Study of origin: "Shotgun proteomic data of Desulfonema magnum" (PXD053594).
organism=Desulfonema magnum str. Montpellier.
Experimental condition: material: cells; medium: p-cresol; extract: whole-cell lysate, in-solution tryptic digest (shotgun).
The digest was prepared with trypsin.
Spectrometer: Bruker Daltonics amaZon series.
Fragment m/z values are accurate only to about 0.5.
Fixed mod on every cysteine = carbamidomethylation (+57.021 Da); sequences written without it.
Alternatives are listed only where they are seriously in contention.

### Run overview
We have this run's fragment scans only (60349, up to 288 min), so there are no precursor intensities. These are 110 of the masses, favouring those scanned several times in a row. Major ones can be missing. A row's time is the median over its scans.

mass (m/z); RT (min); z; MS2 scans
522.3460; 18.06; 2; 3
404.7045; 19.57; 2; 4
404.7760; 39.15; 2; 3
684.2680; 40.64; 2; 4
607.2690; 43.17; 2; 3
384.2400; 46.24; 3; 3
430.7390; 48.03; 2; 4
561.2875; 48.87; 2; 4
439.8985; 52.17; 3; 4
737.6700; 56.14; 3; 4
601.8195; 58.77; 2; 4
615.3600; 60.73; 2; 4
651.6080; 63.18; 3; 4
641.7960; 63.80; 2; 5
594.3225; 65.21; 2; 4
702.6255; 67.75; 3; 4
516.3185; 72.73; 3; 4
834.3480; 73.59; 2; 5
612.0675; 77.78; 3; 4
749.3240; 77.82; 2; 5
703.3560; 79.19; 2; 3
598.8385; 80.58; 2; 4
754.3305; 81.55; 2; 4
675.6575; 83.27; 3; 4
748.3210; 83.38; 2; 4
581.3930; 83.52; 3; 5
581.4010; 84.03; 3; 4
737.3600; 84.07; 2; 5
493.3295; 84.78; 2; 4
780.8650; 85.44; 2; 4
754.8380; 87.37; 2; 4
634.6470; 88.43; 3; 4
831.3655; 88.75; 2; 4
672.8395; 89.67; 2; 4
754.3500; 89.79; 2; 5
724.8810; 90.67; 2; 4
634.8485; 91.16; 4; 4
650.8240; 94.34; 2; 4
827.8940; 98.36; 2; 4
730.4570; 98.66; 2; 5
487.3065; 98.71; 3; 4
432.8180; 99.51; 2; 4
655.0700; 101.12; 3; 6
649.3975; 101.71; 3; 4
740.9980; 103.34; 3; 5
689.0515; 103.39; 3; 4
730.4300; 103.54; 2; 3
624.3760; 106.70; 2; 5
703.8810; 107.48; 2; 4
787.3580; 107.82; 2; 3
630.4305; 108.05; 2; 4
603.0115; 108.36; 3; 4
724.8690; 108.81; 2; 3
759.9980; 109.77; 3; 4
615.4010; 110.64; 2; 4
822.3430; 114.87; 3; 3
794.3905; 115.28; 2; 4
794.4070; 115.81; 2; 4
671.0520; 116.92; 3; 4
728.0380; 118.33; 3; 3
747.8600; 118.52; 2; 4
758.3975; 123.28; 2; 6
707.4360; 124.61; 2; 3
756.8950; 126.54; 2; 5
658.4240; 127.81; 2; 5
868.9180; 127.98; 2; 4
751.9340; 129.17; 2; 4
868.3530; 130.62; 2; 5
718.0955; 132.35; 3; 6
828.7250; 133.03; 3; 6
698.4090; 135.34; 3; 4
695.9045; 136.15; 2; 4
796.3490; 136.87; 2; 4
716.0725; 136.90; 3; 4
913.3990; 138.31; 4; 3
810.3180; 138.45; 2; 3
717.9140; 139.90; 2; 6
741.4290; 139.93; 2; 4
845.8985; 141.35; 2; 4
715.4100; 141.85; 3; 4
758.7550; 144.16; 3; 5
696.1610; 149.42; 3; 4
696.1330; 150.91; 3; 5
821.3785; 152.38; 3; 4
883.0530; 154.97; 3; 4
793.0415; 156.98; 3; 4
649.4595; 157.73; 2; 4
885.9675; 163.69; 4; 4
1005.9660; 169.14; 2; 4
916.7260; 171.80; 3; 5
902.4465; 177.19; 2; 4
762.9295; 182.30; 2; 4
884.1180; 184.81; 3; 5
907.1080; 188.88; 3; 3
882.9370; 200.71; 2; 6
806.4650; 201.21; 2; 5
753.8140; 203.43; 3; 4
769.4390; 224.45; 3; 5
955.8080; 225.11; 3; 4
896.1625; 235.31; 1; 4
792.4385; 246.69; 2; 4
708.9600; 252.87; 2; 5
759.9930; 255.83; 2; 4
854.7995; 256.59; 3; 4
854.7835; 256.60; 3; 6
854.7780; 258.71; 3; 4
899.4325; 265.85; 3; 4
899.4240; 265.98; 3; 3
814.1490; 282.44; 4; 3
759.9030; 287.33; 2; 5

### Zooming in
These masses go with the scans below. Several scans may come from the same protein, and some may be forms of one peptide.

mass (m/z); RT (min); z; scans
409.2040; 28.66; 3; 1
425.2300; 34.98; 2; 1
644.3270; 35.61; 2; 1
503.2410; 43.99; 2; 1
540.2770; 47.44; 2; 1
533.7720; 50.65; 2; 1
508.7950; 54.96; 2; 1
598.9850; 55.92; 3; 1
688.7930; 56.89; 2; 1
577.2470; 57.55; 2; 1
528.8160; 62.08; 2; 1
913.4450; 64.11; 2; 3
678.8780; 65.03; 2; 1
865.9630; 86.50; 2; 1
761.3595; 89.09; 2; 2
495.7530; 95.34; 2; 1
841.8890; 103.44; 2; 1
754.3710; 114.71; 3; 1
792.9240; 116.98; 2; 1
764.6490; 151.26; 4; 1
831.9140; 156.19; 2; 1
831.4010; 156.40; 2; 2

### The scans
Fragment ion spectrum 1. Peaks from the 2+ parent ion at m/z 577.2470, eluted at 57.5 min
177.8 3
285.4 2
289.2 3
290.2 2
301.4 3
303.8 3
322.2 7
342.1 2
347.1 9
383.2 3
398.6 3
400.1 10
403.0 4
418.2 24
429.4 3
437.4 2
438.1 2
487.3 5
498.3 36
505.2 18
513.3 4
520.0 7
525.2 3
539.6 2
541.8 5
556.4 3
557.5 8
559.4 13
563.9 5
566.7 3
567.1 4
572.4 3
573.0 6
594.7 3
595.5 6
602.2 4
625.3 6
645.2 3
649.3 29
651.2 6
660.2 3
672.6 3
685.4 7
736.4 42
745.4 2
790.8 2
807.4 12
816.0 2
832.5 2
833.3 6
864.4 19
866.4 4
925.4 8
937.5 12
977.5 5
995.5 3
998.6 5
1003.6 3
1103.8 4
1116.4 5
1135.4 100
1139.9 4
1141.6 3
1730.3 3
Fragment assignments: y2 (322.2), y5 (649.3), y6 (736.4), y7 (807.4), y8 (864.4), y9 (995.5), y9++ (498.3), b4 (347.1), b5 (418.2), b6 (505.2), b7 (602.2), y9-H2O (977.5), b5-H2O (400.1), b6-H2O (487.3)
Best hit: SAMGASPDDFR (very strong)
Source protein: 4Fe-4S dicluster domain-containing protein (dnm_036640, A0A975GNC4)

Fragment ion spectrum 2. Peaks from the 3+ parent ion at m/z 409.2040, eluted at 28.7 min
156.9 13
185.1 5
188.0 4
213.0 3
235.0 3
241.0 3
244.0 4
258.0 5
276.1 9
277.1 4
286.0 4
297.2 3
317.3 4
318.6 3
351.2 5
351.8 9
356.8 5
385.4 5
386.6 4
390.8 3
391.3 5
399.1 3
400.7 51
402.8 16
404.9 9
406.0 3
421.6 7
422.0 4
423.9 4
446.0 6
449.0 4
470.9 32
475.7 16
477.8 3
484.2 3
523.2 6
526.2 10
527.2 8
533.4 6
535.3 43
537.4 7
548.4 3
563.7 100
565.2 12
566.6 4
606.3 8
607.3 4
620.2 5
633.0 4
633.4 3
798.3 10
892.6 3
Fragment assignments: y2 (276.1), y3 (404.9), y5++ (317.3), y8++ (470.9), y9++ (535.3), y10++ (563.7), b2 (156.9), b3 (286.0), b6++ (297.2), b9++ (475.7), y9-H2O++ (526.2), y3 13C (406.0)
Best hit: VGEVAHPMEEK (very strong)
Source protein: Desulfoferrodoxin (dfx, A0A975BW55)

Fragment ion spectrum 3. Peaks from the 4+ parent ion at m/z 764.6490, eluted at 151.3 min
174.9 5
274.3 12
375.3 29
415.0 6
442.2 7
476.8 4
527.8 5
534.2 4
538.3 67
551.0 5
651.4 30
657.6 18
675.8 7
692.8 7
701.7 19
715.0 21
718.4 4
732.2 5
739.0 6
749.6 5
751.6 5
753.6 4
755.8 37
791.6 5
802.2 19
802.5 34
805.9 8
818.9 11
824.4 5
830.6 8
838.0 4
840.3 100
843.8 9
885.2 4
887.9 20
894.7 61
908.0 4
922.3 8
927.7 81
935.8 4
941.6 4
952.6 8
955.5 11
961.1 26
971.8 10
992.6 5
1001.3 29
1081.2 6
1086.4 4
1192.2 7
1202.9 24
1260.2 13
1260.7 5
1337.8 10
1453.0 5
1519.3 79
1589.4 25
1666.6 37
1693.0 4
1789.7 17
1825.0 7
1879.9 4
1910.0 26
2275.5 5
Fragment assignments: y2 (274.3), y3 (375.3), y4 (538.3), y5 (651.4), y8 (952.6), y8++ (476.8), y13++ (753.6), b7 (955.5), b11 (1337.8), b14++ (843.8), b17++ (1001.3), b18+++ (701.7), b21++ (1202.9), b21+++ (802.2), b25+++ (961.1), b6-H2O (824.4), b17-H2O++ (992.6), b19-H2O+++ (715.0)
Best hit: WLYHEILEPGVLVHVSETGDELYTVR picked at isotope +1 (very strong)
Source protein: Sulfite reductase, dissimilatory-type, subunit beta (dsrB, A0A975GSN7)

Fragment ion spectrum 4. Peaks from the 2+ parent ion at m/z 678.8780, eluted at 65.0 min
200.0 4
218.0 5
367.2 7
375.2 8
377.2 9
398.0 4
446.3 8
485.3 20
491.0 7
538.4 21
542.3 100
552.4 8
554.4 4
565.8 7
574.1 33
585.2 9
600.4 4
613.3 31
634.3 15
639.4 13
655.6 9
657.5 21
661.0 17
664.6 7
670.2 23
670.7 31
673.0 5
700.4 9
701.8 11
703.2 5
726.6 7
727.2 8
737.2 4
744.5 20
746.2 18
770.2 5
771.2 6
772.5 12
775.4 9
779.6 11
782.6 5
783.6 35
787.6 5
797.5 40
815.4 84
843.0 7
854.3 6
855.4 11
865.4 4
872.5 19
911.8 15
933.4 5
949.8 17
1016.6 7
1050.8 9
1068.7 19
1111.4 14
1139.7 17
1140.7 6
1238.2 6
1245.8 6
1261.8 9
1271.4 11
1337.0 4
Fragment assignments: y6 (542.3), y7 (613.3), y9 (783.6), y11 (911.8), b5 (446.3), b7 (574.1), b9 (744.5), b10 (815.4), b11 (872.5), b13 (1068.7), b14 (1139.7), y2-H2O (200.0), b10-H2O (797.5), y5 or b6-H2O (485.3), parent-H2O++ (670.2), b14 13C (1140.7)
Best hit: SASTVGAGLAGPVAAK (very strong)
Source protein: Electron transfer flavoprotein, subunit alpha (etfA4, A0A975GTE5)

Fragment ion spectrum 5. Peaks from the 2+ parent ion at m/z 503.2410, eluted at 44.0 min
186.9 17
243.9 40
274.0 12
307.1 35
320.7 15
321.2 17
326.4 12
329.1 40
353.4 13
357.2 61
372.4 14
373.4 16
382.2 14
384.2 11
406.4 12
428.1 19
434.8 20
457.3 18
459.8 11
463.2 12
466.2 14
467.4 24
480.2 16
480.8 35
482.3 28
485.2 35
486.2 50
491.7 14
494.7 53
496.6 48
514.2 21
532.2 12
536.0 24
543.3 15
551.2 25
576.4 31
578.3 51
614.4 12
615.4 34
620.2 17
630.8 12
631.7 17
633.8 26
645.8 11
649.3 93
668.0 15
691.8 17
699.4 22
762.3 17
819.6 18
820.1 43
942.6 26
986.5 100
Fragment assignments: y2 (307.1), y3 (406.4), y4 (463.2), y5 (578.3), y6 (649.3), y7 (762.3), y8 (819.6), b2 (186.9), b3 (243.9), b4 (357.2), b5 (428.1), b6 (543.3), b8 (699.4), parent-H2O++ (494.7)
Best hit: DAGLADGVCK (very strong)
Source protein: DsrE/F-like protein domain-containing protein (dnm_072240, A0A975BSV2)

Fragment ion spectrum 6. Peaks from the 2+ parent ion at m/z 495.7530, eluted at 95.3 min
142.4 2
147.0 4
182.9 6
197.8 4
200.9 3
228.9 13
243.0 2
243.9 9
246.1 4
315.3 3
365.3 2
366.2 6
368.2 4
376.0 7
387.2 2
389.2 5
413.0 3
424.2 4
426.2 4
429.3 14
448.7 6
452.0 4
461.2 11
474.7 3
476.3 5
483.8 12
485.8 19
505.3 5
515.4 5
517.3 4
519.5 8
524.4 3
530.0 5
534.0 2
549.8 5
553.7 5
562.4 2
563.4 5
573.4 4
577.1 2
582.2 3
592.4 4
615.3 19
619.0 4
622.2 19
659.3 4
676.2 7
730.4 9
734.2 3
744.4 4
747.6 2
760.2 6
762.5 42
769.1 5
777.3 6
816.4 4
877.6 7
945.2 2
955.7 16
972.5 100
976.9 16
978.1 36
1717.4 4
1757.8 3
Fragment assignments: y1 (147.0), y2 (243.9), y3 (315.3), y4 (429.3), y5 (615.3), y6 (762.5), b2 (228.9), b3 (376.0), b4 (562.4), b5 (676.2), y6-H2O (744.4), b5-NH3 (659.3), b6-NH3 (730.4), a7 (816.4)
Best hit: LDFWNAPK (very strong)
Source protein: Hydroxybenzylsuccinate synthase, alpha subunit (hbsA, A0A975GTD9)

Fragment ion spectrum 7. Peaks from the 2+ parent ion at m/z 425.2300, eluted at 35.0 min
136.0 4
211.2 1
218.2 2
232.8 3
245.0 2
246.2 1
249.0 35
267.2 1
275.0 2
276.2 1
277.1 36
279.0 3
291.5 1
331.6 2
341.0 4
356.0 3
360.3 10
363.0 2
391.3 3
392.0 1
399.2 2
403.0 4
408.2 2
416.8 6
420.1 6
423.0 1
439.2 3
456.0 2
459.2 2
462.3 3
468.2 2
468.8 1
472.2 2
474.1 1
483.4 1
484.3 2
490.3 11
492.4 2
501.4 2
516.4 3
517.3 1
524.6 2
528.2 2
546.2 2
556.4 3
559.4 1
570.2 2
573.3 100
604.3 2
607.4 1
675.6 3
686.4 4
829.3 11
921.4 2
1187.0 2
Fragment assignments: y3 (360.3), y4 (459.2), y5 (516.4), y6 (573.3), y7 (686.4), b2 (277.1), b4 (391.3), b5 (490.3), b6 (604.3), y6-NH3 (556.4), a2 (249.0), a5 (462.3)
Best hit: YLGGVNAR (very strong)
Source protein: Enolase (eno, A0A975GL54)

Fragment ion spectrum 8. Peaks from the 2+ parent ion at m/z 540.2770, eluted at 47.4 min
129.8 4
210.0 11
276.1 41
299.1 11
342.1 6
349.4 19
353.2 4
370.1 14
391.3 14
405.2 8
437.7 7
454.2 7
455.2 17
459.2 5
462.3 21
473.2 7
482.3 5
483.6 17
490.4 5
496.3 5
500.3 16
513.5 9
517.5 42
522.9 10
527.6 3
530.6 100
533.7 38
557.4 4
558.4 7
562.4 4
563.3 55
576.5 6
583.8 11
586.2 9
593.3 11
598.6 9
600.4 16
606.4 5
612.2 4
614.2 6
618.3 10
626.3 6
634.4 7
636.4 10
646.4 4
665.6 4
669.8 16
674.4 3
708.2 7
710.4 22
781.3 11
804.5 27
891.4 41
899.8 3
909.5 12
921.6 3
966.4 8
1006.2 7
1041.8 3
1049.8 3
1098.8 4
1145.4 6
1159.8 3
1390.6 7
Fragment assignments: y2 (276.1), y3 (391.3), y4 (462.3), y5 (563.3), y6 (710.4), y7 (781.3), y8 (909.5), y8++ (455.2), y9 (966.4), y9++ (483.6), b3 (299.1), b4 (370.1), b5 (517.5), b6 (618.3), b8 (804.5), b4-NH3 (353.2), b5-NH3 (500.3), b6-H2O (600.4), a4 (342.1)
Best hit: IGQAFTADTR (very strong)
Source protein: AAA ATPase-like domain-containing protein (dnm_065390, A0A975GRY7)

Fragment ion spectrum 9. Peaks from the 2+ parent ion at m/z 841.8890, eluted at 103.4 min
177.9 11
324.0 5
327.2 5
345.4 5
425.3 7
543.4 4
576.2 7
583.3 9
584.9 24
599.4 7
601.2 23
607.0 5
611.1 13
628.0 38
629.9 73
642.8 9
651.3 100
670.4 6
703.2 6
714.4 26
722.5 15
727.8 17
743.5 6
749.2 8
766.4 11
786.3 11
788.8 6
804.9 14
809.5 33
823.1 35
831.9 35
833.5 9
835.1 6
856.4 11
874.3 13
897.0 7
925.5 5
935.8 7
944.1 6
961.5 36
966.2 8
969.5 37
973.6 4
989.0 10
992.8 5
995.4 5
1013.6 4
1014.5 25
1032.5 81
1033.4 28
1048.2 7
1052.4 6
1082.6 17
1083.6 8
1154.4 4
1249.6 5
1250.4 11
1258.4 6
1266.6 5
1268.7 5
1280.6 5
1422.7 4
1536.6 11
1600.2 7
Fragment assignments: y3 (425.3), y5 (651.3), y6 (722.5), y7 (809.5), y8 (969.5), y9 (1082.6), y11 (1268.7), y12++ (670.4), y13++ (727.8), b6 (601.2), b7 (714.4), b8 (874.3), b9 (961.5), b10 (1032.5), b14 (1536.6), b3-NH3 (327.2), b6-H2O (583.3), b8-H2O (856.4), b10-H2O (1014.5), b10 13C (1033.4), y9 13C (1083.6)
Best hit: DIDASVICSAPEYDK (very strong)
Source protein: propanoyl-CoA C-acyltransferase (dnm_055560, A0A975BR19)

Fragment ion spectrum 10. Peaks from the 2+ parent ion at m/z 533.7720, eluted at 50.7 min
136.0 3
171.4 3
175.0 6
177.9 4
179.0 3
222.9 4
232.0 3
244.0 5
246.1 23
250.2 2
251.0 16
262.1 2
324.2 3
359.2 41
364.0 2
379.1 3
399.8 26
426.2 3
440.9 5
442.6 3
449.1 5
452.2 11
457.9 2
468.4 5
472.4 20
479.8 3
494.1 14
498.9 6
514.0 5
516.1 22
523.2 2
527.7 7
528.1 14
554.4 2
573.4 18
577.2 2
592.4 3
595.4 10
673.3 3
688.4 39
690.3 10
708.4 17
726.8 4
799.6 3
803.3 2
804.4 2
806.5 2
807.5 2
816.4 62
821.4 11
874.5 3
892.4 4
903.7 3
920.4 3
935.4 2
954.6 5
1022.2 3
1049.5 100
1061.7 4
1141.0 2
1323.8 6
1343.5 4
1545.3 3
Fragment assignments: y1 (175.0), y2 (246.1), y3 (359.2), y4 (472.4), y5 (573.4), y6 (688.4), y7 (816.4), y8 (903.7), y8++ (452.2), b2 (251.0), b3 (379.1), b4 (494.1), b5 (595.4), b6 (708.4), b7 (821.4), b8 (892.4), y7-H2O++ (399.8), b5-H2O (577.2), b6-H2O (690.3), b7-H2O (803.3), b7-NH3 (804.4), b8-H2O (874.5)
Best hit: YSQDTIIAR (very strong)
Source protein: Hydroxybenzylsuccinate synthase, alpha subunit (hbsA, A0A975GTD9)

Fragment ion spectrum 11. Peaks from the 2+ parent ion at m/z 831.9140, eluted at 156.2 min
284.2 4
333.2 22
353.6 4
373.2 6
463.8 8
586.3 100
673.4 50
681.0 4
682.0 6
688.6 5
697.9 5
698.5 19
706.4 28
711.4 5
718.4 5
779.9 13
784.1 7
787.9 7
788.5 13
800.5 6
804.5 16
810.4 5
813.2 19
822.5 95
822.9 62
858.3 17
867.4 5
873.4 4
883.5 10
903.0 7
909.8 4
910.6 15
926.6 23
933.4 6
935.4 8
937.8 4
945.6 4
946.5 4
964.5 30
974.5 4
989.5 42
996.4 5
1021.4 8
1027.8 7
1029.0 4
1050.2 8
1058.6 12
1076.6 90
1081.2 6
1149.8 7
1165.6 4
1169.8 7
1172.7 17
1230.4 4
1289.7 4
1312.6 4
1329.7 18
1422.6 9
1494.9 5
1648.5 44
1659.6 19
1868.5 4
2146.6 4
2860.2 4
Fragment assignments: y3 (333.2), y6 (586.3), y7 (673.4), y8 (804.5), y9 (964.5), y12 (1289.7), y13++ (681.0), b3 (373.2), b6 (698.5), b7 (858.3), b8 (989.5), b9 (1076.6), b12 (1329.7), b2-H2O (284.2), b9-H2O (1058.6), parent-H2O++ (822.5)
Best hit: DWALVLCMSPGVTGR picked at isotope +1 (very strong)
Source protein: Hydroxybenzylsuccinate synthase, alpha subunit (hbsA, A0A975GTD9)

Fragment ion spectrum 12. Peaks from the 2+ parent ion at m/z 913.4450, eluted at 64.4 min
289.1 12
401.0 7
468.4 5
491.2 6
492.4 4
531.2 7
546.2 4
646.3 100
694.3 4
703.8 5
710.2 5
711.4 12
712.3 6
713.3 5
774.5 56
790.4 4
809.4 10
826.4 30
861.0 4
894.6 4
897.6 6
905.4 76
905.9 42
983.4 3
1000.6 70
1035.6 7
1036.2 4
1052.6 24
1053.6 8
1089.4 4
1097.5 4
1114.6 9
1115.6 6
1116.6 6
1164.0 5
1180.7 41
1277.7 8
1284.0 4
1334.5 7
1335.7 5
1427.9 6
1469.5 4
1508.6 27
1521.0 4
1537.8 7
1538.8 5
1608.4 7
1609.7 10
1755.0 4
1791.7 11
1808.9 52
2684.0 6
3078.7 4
Fragment assignments: y2 (289.1), y5 (646.3), y6 (774.5), y8 (1000.6), y9 (1114.6), y12++ (711.4), y13 (1508.6), y15 (1755.0), b8 (826.4), b10 (1052.6), b11 (1180.7), b14 (1537.8), y9-NH3 (1097.5), b7-H2O (694.3), b8-NH3 (809.4), b10-NH3 (1035.6), y10 or b12 (1277.7), b10 13C (1053.6), y9 13C (1115.6), b14 13C (1538.8)
Best hit: AFVSSGYNPEKPMENR (very strong)
Source protein: Sulfite reductase, dissimilatory-type, subunit beta (dsrB, A0A975GSN7)

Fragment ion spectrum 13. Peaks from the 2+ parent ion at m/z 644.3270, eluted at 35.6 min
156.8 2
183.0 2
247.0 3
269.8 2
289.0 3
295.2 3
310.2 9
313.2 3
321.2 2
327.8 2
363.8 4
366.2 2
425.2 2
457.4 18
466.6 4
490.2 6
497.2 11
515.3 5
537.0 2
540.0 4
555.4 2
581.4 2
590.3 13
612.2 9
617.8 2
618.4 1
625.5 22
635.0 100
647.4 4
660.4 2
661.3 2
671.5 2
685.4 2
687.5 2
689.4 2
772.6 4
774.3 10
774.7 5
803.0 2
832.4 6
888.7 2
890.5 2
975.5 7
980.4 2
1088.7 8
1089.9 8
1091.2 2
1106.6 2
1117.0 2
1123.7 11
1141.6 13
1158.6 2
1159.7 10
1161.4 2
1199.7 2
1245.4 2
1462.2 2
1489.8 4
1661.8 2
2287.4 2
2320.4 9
Fragment assignments: y2 (310.2), y3 (457.4), y6 (774.3), y8 (975.5), y9 (1088.7), y10 (1159.7), b3 (313.2), b10 (1141.6), b3-H2O (295.2), b5-NH3 (497.2), b7-NH3 (685.4), b10-H2O (1123.7), parent-H2O++ (635.0)
Best hit: KAISNSTEFYK (very strong)
Source protein: Phasin domain-containing protein (dnm_047690, A0A975GPD3)

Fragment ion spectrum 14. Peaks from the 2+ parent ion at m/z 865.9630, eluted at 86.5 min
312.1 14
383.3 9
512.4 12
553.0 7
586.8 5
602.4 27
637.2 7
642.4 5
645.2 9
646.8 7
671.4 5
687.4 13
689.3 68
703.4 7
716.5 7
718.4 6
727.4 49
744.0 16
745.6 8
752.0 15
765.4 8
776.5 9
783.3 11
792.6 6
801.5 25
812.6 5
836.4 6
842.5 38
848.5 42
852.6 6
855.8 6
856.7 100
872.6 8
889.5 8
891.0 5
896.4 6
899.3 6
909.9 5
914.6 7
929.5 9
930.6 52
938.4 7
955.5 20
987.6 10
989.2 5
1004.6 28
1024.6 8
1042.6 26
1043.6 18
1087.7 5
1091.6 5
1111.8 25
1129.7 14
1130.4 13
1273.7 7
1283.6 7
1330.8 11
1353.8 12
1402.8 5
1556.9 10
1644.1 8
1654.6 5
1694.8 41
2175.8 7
Fragment assignments: y6 (602.4), y7 (689.3), y9 (930.6), y13++ (645.2), b8 (801.5), b9 (929.5), b10 (1042.6), b11 (1129.7), b13 (1283.6), b16 (1556.9), b8-H2O (783.3), b10-H2O (1024.6), parent-H2O++ (856.7)
Best hit: LVDDGSTIQISPGATTR (very strong)
Source protein: Acetyl-CoA hydrolase/transferase family protein, GNAT domain-containing (dnm_084330, A0A975GSS6)

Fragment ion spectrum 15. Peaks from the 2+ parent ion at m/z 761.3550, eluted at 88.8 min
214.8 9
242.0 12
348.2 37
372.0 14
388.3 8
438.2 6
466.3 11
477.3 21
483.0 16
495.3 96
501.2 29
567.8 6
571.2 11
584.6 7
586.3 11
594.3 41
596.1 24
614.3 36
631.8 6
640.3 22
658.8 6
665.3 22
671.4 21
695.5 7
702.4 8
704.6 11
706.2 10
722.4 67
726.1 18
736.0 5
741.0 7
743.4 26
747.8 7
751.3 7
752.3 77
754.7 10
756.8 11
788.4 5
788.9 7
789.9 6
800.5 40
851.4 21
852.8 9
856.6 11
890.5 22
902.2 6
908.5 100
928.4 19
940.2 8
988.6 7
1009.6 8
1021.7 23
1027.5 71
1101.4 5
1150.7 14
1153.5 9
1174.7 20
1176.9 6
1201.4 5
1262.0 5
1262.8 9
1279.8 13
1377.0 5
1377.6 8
Fragment assignments: y3 (348.2), y4 (495.3), y5 (594.3), y6 (665.3), y7 (722.4), y8 (851.4), y9 (908.5), y10 (1021.7), y11 (1150.7), y12 (1279.8), y12++ (640.3), b3 (372.0), b4 (501.2), b5 (614.3), b6 (671.4), b7 (800.5), b9 (928.4), b10 (1027.5), b11 (1174.7), y4-H2O (477.3), y9-H2O (890.5), b4-H2O (483.0), b10-H2O (1009.6), a5 (586.3), parent-H2O++ (752.3)
Best hit: IEEELGEGAVFSNK (very strong)
Source protein: Enolase (eno, A0A975GL54)

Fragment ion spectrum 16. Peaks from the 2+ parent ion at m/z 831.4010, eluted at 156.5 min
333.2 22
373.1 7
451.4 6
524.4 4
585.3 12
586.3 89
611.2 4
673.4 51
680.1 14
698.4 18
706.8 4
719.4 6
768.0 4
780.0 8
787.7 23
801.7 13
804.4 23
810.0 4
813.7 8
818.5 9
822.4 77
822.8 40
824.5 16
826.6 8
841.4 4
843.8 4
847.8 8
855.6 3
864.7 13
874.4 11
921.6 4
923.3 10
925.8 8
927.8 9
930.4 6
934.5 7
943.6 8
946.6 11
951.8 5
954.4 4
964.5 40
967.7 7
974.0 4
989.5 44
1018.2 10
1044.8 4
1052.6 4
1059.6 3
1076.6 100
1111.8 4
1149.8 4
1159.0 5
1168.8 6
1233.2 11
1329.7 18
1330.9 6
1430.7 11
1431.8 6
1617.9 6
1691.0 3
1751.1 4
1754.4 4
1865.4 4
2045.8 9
Fragment assignments: y3 (333.2), y6 (586.3), y7 (673.4), y8 (804.4), y9 (964.5), b3 (373.1), b5 (585.3), b6 (698.4), b8 (989.5), b9 (1076.6), b12 (1329.7), b13 (1430.7), y10-H2O (1059.6), b7-NH3 (841.4), parent-H2O++ (822.4), b12 13C (1330.9), b13 13C (1431.8)
Best hit: DWALVLCMSPGVTGR (very strong)
Source protein: Hydroxybenzylsuccinate synthase, alpha subunit (hbsA, A0A975GTD9)

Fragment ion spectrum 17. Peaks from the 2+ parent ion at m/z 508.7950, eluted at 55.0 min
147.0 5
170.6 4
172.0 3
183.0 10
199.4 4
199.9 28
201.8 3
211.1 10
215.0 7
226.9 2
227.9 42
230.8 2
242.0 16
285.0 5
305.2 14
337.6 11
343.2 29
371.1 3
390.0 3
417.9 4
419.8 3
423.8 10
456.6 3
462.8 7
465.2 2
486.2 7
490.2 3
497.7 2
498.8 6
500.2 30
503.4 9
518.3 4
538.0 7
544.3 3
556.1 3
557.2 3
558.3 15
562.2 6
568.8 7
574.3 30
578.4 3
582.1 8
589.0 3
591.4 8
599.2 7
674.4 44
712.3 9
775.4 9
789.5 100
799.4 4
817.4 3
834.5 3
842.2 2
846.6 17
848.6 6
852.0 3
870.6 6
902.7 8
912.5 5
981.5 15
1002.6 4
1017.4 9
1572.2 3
Fragment assignments: y1 (147.0), y3 (305.2), y7 (775.4), y8 (846.6), y8++ (423.8), b3 (242.0), b4 (371.1), b6 (599.2), b7 (712.3), b8 (799.4), a4 (343.2)
Best hit: VAAEEVLSAK (very strong)
Source protein: Methyl-accepting chemotaxis protein signailing-domain containing protein (dnm_040700, A0A975BN90)

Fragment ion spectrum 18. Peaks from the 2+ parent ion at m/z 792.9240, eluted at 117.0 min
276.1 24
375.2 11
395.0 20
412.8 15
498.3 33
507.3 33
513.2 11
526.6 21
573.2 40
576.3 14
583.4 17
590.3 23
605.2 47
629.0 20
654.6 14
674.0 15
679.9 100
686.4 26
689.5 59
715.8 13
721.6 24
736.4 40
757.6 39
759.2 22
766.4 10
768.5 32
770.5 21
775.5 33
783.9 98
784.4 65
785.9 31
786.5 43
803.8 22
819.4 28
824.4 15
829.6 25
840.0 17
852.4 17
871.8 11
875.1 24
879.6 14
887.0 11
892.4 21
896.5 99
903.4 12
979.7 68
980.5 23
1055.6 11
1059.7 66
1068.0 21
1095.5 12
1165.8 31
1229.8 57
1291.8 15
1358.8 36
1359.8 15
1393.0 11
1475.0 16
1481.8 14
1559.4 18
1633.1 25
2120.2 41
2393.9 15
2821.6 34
Fragment assignments: y2 (276.1), y5 (605.2), y6 (768.5), y7 (896.5), y8 (1059.7), y10 (1229.8), y11 (1358.8), y11++ (679.9), y12++ (736.4), b5 (526.6), b6 (689.5), b9 (1095.5), y7-NH3 (879.6), b11-H2O (1291.8), parent-H2O++ (783.9), y11 13C (1359.8)
Best hit: LIEGLYQYDTLTR (very strong)
Source protein: AAA ATPase-like domain-containing protein (dnm_065390, A0A975GRY7)

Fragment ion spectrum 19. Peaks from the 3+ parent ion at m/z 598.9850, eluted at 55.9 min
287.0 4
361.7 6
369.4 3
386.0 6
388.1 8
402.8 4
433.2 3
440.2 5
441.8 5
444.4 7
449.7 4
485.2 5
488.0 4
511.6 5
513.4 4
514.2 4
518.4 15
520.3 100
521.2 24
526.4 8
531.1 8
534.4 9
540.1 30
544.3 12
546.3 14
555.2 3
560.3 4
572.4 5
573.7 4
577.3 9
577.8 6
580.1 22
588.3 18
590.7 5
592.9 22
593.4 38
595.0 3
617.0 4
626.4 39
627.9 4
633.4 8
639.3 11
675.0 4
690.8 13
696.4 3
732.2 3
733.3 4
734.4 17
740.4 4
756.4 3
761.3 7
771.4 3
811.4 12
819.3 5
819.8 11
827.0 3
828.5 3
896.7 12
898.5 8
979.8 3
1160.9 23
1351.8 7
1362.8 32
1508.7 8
Fragment assignments: y4 (518.4), y5 (633.4), y6 (734.4), y8++ (513.4), y9++ (577.8), y10++ (626.4), y11++ (690.8), y12 (1508.7), y13+++ (546.3), b5 (544.3), b8 (898.5), b11++ (639.3), b13++ (761.3), parent-H2O+++ (593.4)
Best hit: SAQKEPEKYTDMIVR (very strong)
Source protein: Hydroxybenzylsuccinate synthase, alpha subunit (hbsA, A0A975GTD9)

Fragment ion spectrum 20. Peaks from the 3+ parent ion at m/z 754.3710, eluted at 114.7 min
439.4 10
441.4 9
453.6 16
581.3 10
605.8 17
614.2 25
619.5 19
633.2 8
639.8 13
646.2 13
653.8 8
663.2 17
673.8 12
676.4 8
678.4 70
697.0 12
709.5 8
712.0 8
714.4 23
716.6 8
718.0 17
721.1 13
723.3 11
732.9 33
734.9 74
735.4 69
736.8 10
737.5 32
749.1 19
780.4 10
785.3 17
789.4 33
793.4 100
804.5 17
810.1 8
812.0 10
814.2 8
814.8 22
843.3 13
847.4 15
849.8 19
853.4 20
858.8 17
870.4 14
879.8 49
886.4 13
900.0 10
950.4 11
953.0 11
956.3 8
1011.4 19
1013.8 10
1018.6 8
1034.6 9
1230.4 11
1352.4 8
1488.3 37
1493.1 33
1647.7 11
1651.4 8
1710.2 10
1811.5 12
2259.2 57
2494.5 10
Fragment assignments: y6 (793.4), y8 (1034.6), y10++ (639.8), y12++ (736.8), y13++ (814.8), y14++ (879.8), y15++ (953.0), y16+++ (673.8), b5 (633.2), b6 (789.4), b7 (886.4), b10++ (614.2), b11++ (678.4), b12++ (734.9), y14-H2O++ (870.4)
Best hit: IENFERPPMIQIPEYQEK (very strong)
Source protein: Glycosyltransferase, family II (dnm_059560, A0A975BR45)

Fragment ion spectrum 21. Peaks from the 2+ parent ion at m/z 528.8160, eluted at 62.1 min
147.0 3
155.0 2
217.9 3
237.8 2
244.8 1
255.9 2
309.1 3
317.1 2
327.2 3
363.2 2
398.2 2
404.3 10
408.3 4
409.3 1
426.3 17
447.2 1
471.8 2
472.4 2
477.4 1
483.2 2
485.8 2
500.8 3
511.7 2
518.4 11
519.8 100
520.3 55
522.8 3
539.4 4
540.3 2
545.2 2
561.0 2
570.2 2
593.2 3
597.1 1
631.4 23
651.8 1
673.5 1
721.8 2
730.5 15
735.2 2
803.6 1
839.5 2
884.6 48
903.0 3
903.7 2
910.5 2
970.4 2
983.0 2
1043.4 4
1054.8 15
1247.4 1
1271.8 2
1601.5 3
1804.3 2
Fragment assignments: y1 (147.0), y2 (217.9), y4 (404.3), y5 (518.4), y6 (631.4), y7 (730.5), b2 (155.0), b3 (255.9), b4 (327.2), b5 (426.3), b6 (539.4), b9 (839.5), b10 (910.5), y9-H2O (884.6), b4-H2O (309.1), b5-H2O (408.3), a5 (398.2), parent-H2O++ (519.8), b5-H2O 13C (409.3)
Best hit: GPTAVLNSVAK (very strong)
Source protein: Hydroxybenzylsuccinate synthase, alpha subunit (hbsA, A0A975GTD9)

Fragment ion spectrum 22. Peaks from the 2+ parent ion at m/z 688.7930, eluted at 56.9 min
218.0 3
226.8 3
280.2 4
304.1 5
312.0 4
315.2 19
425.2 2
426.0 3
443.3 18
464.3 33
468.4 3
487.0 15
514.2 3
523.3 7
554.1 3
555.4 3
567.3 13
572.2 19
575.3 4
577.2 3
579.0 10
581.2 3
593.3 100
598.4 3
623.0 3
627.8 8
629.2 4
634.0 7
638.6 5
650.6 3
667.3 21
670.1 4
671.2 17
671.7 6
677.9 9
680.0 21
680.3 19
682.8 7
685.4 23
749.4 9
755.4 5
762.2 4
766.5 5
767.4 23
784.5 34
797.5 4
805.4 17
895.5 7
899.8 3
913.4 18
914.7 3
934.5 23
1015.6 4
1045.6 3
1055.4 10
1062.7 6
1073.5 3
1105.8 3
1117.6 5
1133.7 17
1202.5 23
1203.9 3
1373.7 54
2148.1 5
Fragment assignments: y2 (304.1), y3 (464.3), y4 (593.3), y6 (805.4), y7 (934.5), y8 (1062.7), y9 (1133.7), y9++ (567.3), b3 (315.2), b4 (443.3), b5 (572.2), b6 (685.4), b7 (784.5), b8 (913.4), b9 (1073.5), b10 (1202.5), y4-H2O (575.3), b4-H2O (425.2), b4-NH3 (426.0), b5-H2O (554.1), b5-NH3 (555.4), b6-H2O (667.3), b7-H2O (766.5), b7-NH3 (767.4), b8-H2O (895.5), b9-H2O (1055.4), parent-H2O++ (680.0)
Best hit: DQAQEIVECER (very strong)
Source protein: Hydroxybenzylsuccinate synthase, alpha subunit (hbsA, A0A975GTD9)

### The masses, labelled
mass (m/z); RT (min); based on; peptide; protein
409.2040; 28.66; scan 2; VGEVAHPMEEK; dfx
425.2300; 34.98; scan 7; YLGGVNAR; eno
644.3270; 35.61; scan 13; KAISNSTEFYK; Phasin domain-containing protein (A0A975GPD3)
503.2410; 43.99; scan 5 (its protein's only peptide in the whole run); DAGLADGVCK; DsrE/F-like protein domain-containing protein (A0A975BSV2) (rests on one peptide)
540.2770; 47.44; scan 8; IGQAFTADTR; AAA ATPase-like domain-containing protein (A0A975GRY7)
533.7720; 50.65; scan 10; YSQDTIIAR; hbsA
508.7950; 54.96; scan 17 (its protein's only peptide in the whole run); VAAEEVLSAK; Methyl-accepting chemotaxis protein signailing-domain containing protein (A0A975BN90) (rests on one peptide)
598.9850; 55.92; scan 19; SAQKEPEKYTDMIVR; hbsA
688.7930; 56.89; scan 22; DQAQEIVECER; hbsA
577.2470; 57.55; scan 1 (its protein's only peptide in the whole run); SAMGASPDDFR; 4Fe-4S dicluster domain-containing protein (A0A975GNC4) (rests on one peptide)
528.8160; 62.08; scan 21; GPTAVLNSVAK; hbsA
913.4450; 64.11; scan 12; AFVSSGYNPEKPMENR; dsrB
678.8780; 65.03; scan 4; SASTVGAGLAGPVAAK; etfA4
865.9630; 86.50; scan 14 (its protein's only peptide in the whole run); LVDDGSTIQISPGATTR; Acetyl-CoA hydrolase/transferase family protein, GNAT domain-containing (A0A975GSS6) (rests on one peptide)
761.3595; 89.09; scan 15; IEEELGEGAVFSNK; eno
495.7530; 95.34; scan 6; LDFWNAPK; hbsA
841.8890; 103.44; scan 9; DIDASVICSAPEYDK; propanoyl-CoA C-acyltransferase (A0A975BR19)
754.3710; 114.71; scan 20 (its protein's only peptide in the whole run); IENFERPPMIQIPEYQEK; Glycosyltransferase, family II (A0A975BR45) (rests on one peptide)
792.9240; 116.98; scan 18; LIEGLYQYDTLTR; AAA ATPase-like domain-containing protein (A0A975GRY7)
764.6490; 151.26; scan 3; WLYHEILEPGVLVHVSETGDELYTVR picked at isotope +1; dsrB
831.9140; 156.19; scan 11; DWALVLCMSPGVTGR picked at isotope +1; hbsA
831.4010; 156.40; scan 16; DWALVLCMSPGVTGR; hbsA

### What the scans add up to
- Scans 3 and 12: 2 peptides of Sulfite reductase, dissimilatory-type, subunit beta (dsrB, A0A975GSN7). These scans cover residues 2-17 and 41-66 of its 382 residues.
- Scans 6, 10, 11, 16, 19, 21 and 22: 6 peptides of Hydroxybenzylsuccinate synthase, alpha subunit (hbsA, A0A975GTD9). These scans cover residues 316-326, 439-453, 613-620, 699-709, 765-779 and 793-801 of its 811 residues.
- Scans 7 and 15: 2 peptides of Enolase (eno, A0A975GL54). These scans cover residues 133-140 and 406-419 of its 426 residues.
- Scans 8 and 18: 2 peptides of AAA ATPase-like domain-containing protein (dnm_065390, A0A975GRY7). These scans cover residues 70-82 and 107-116 of its 282 residues.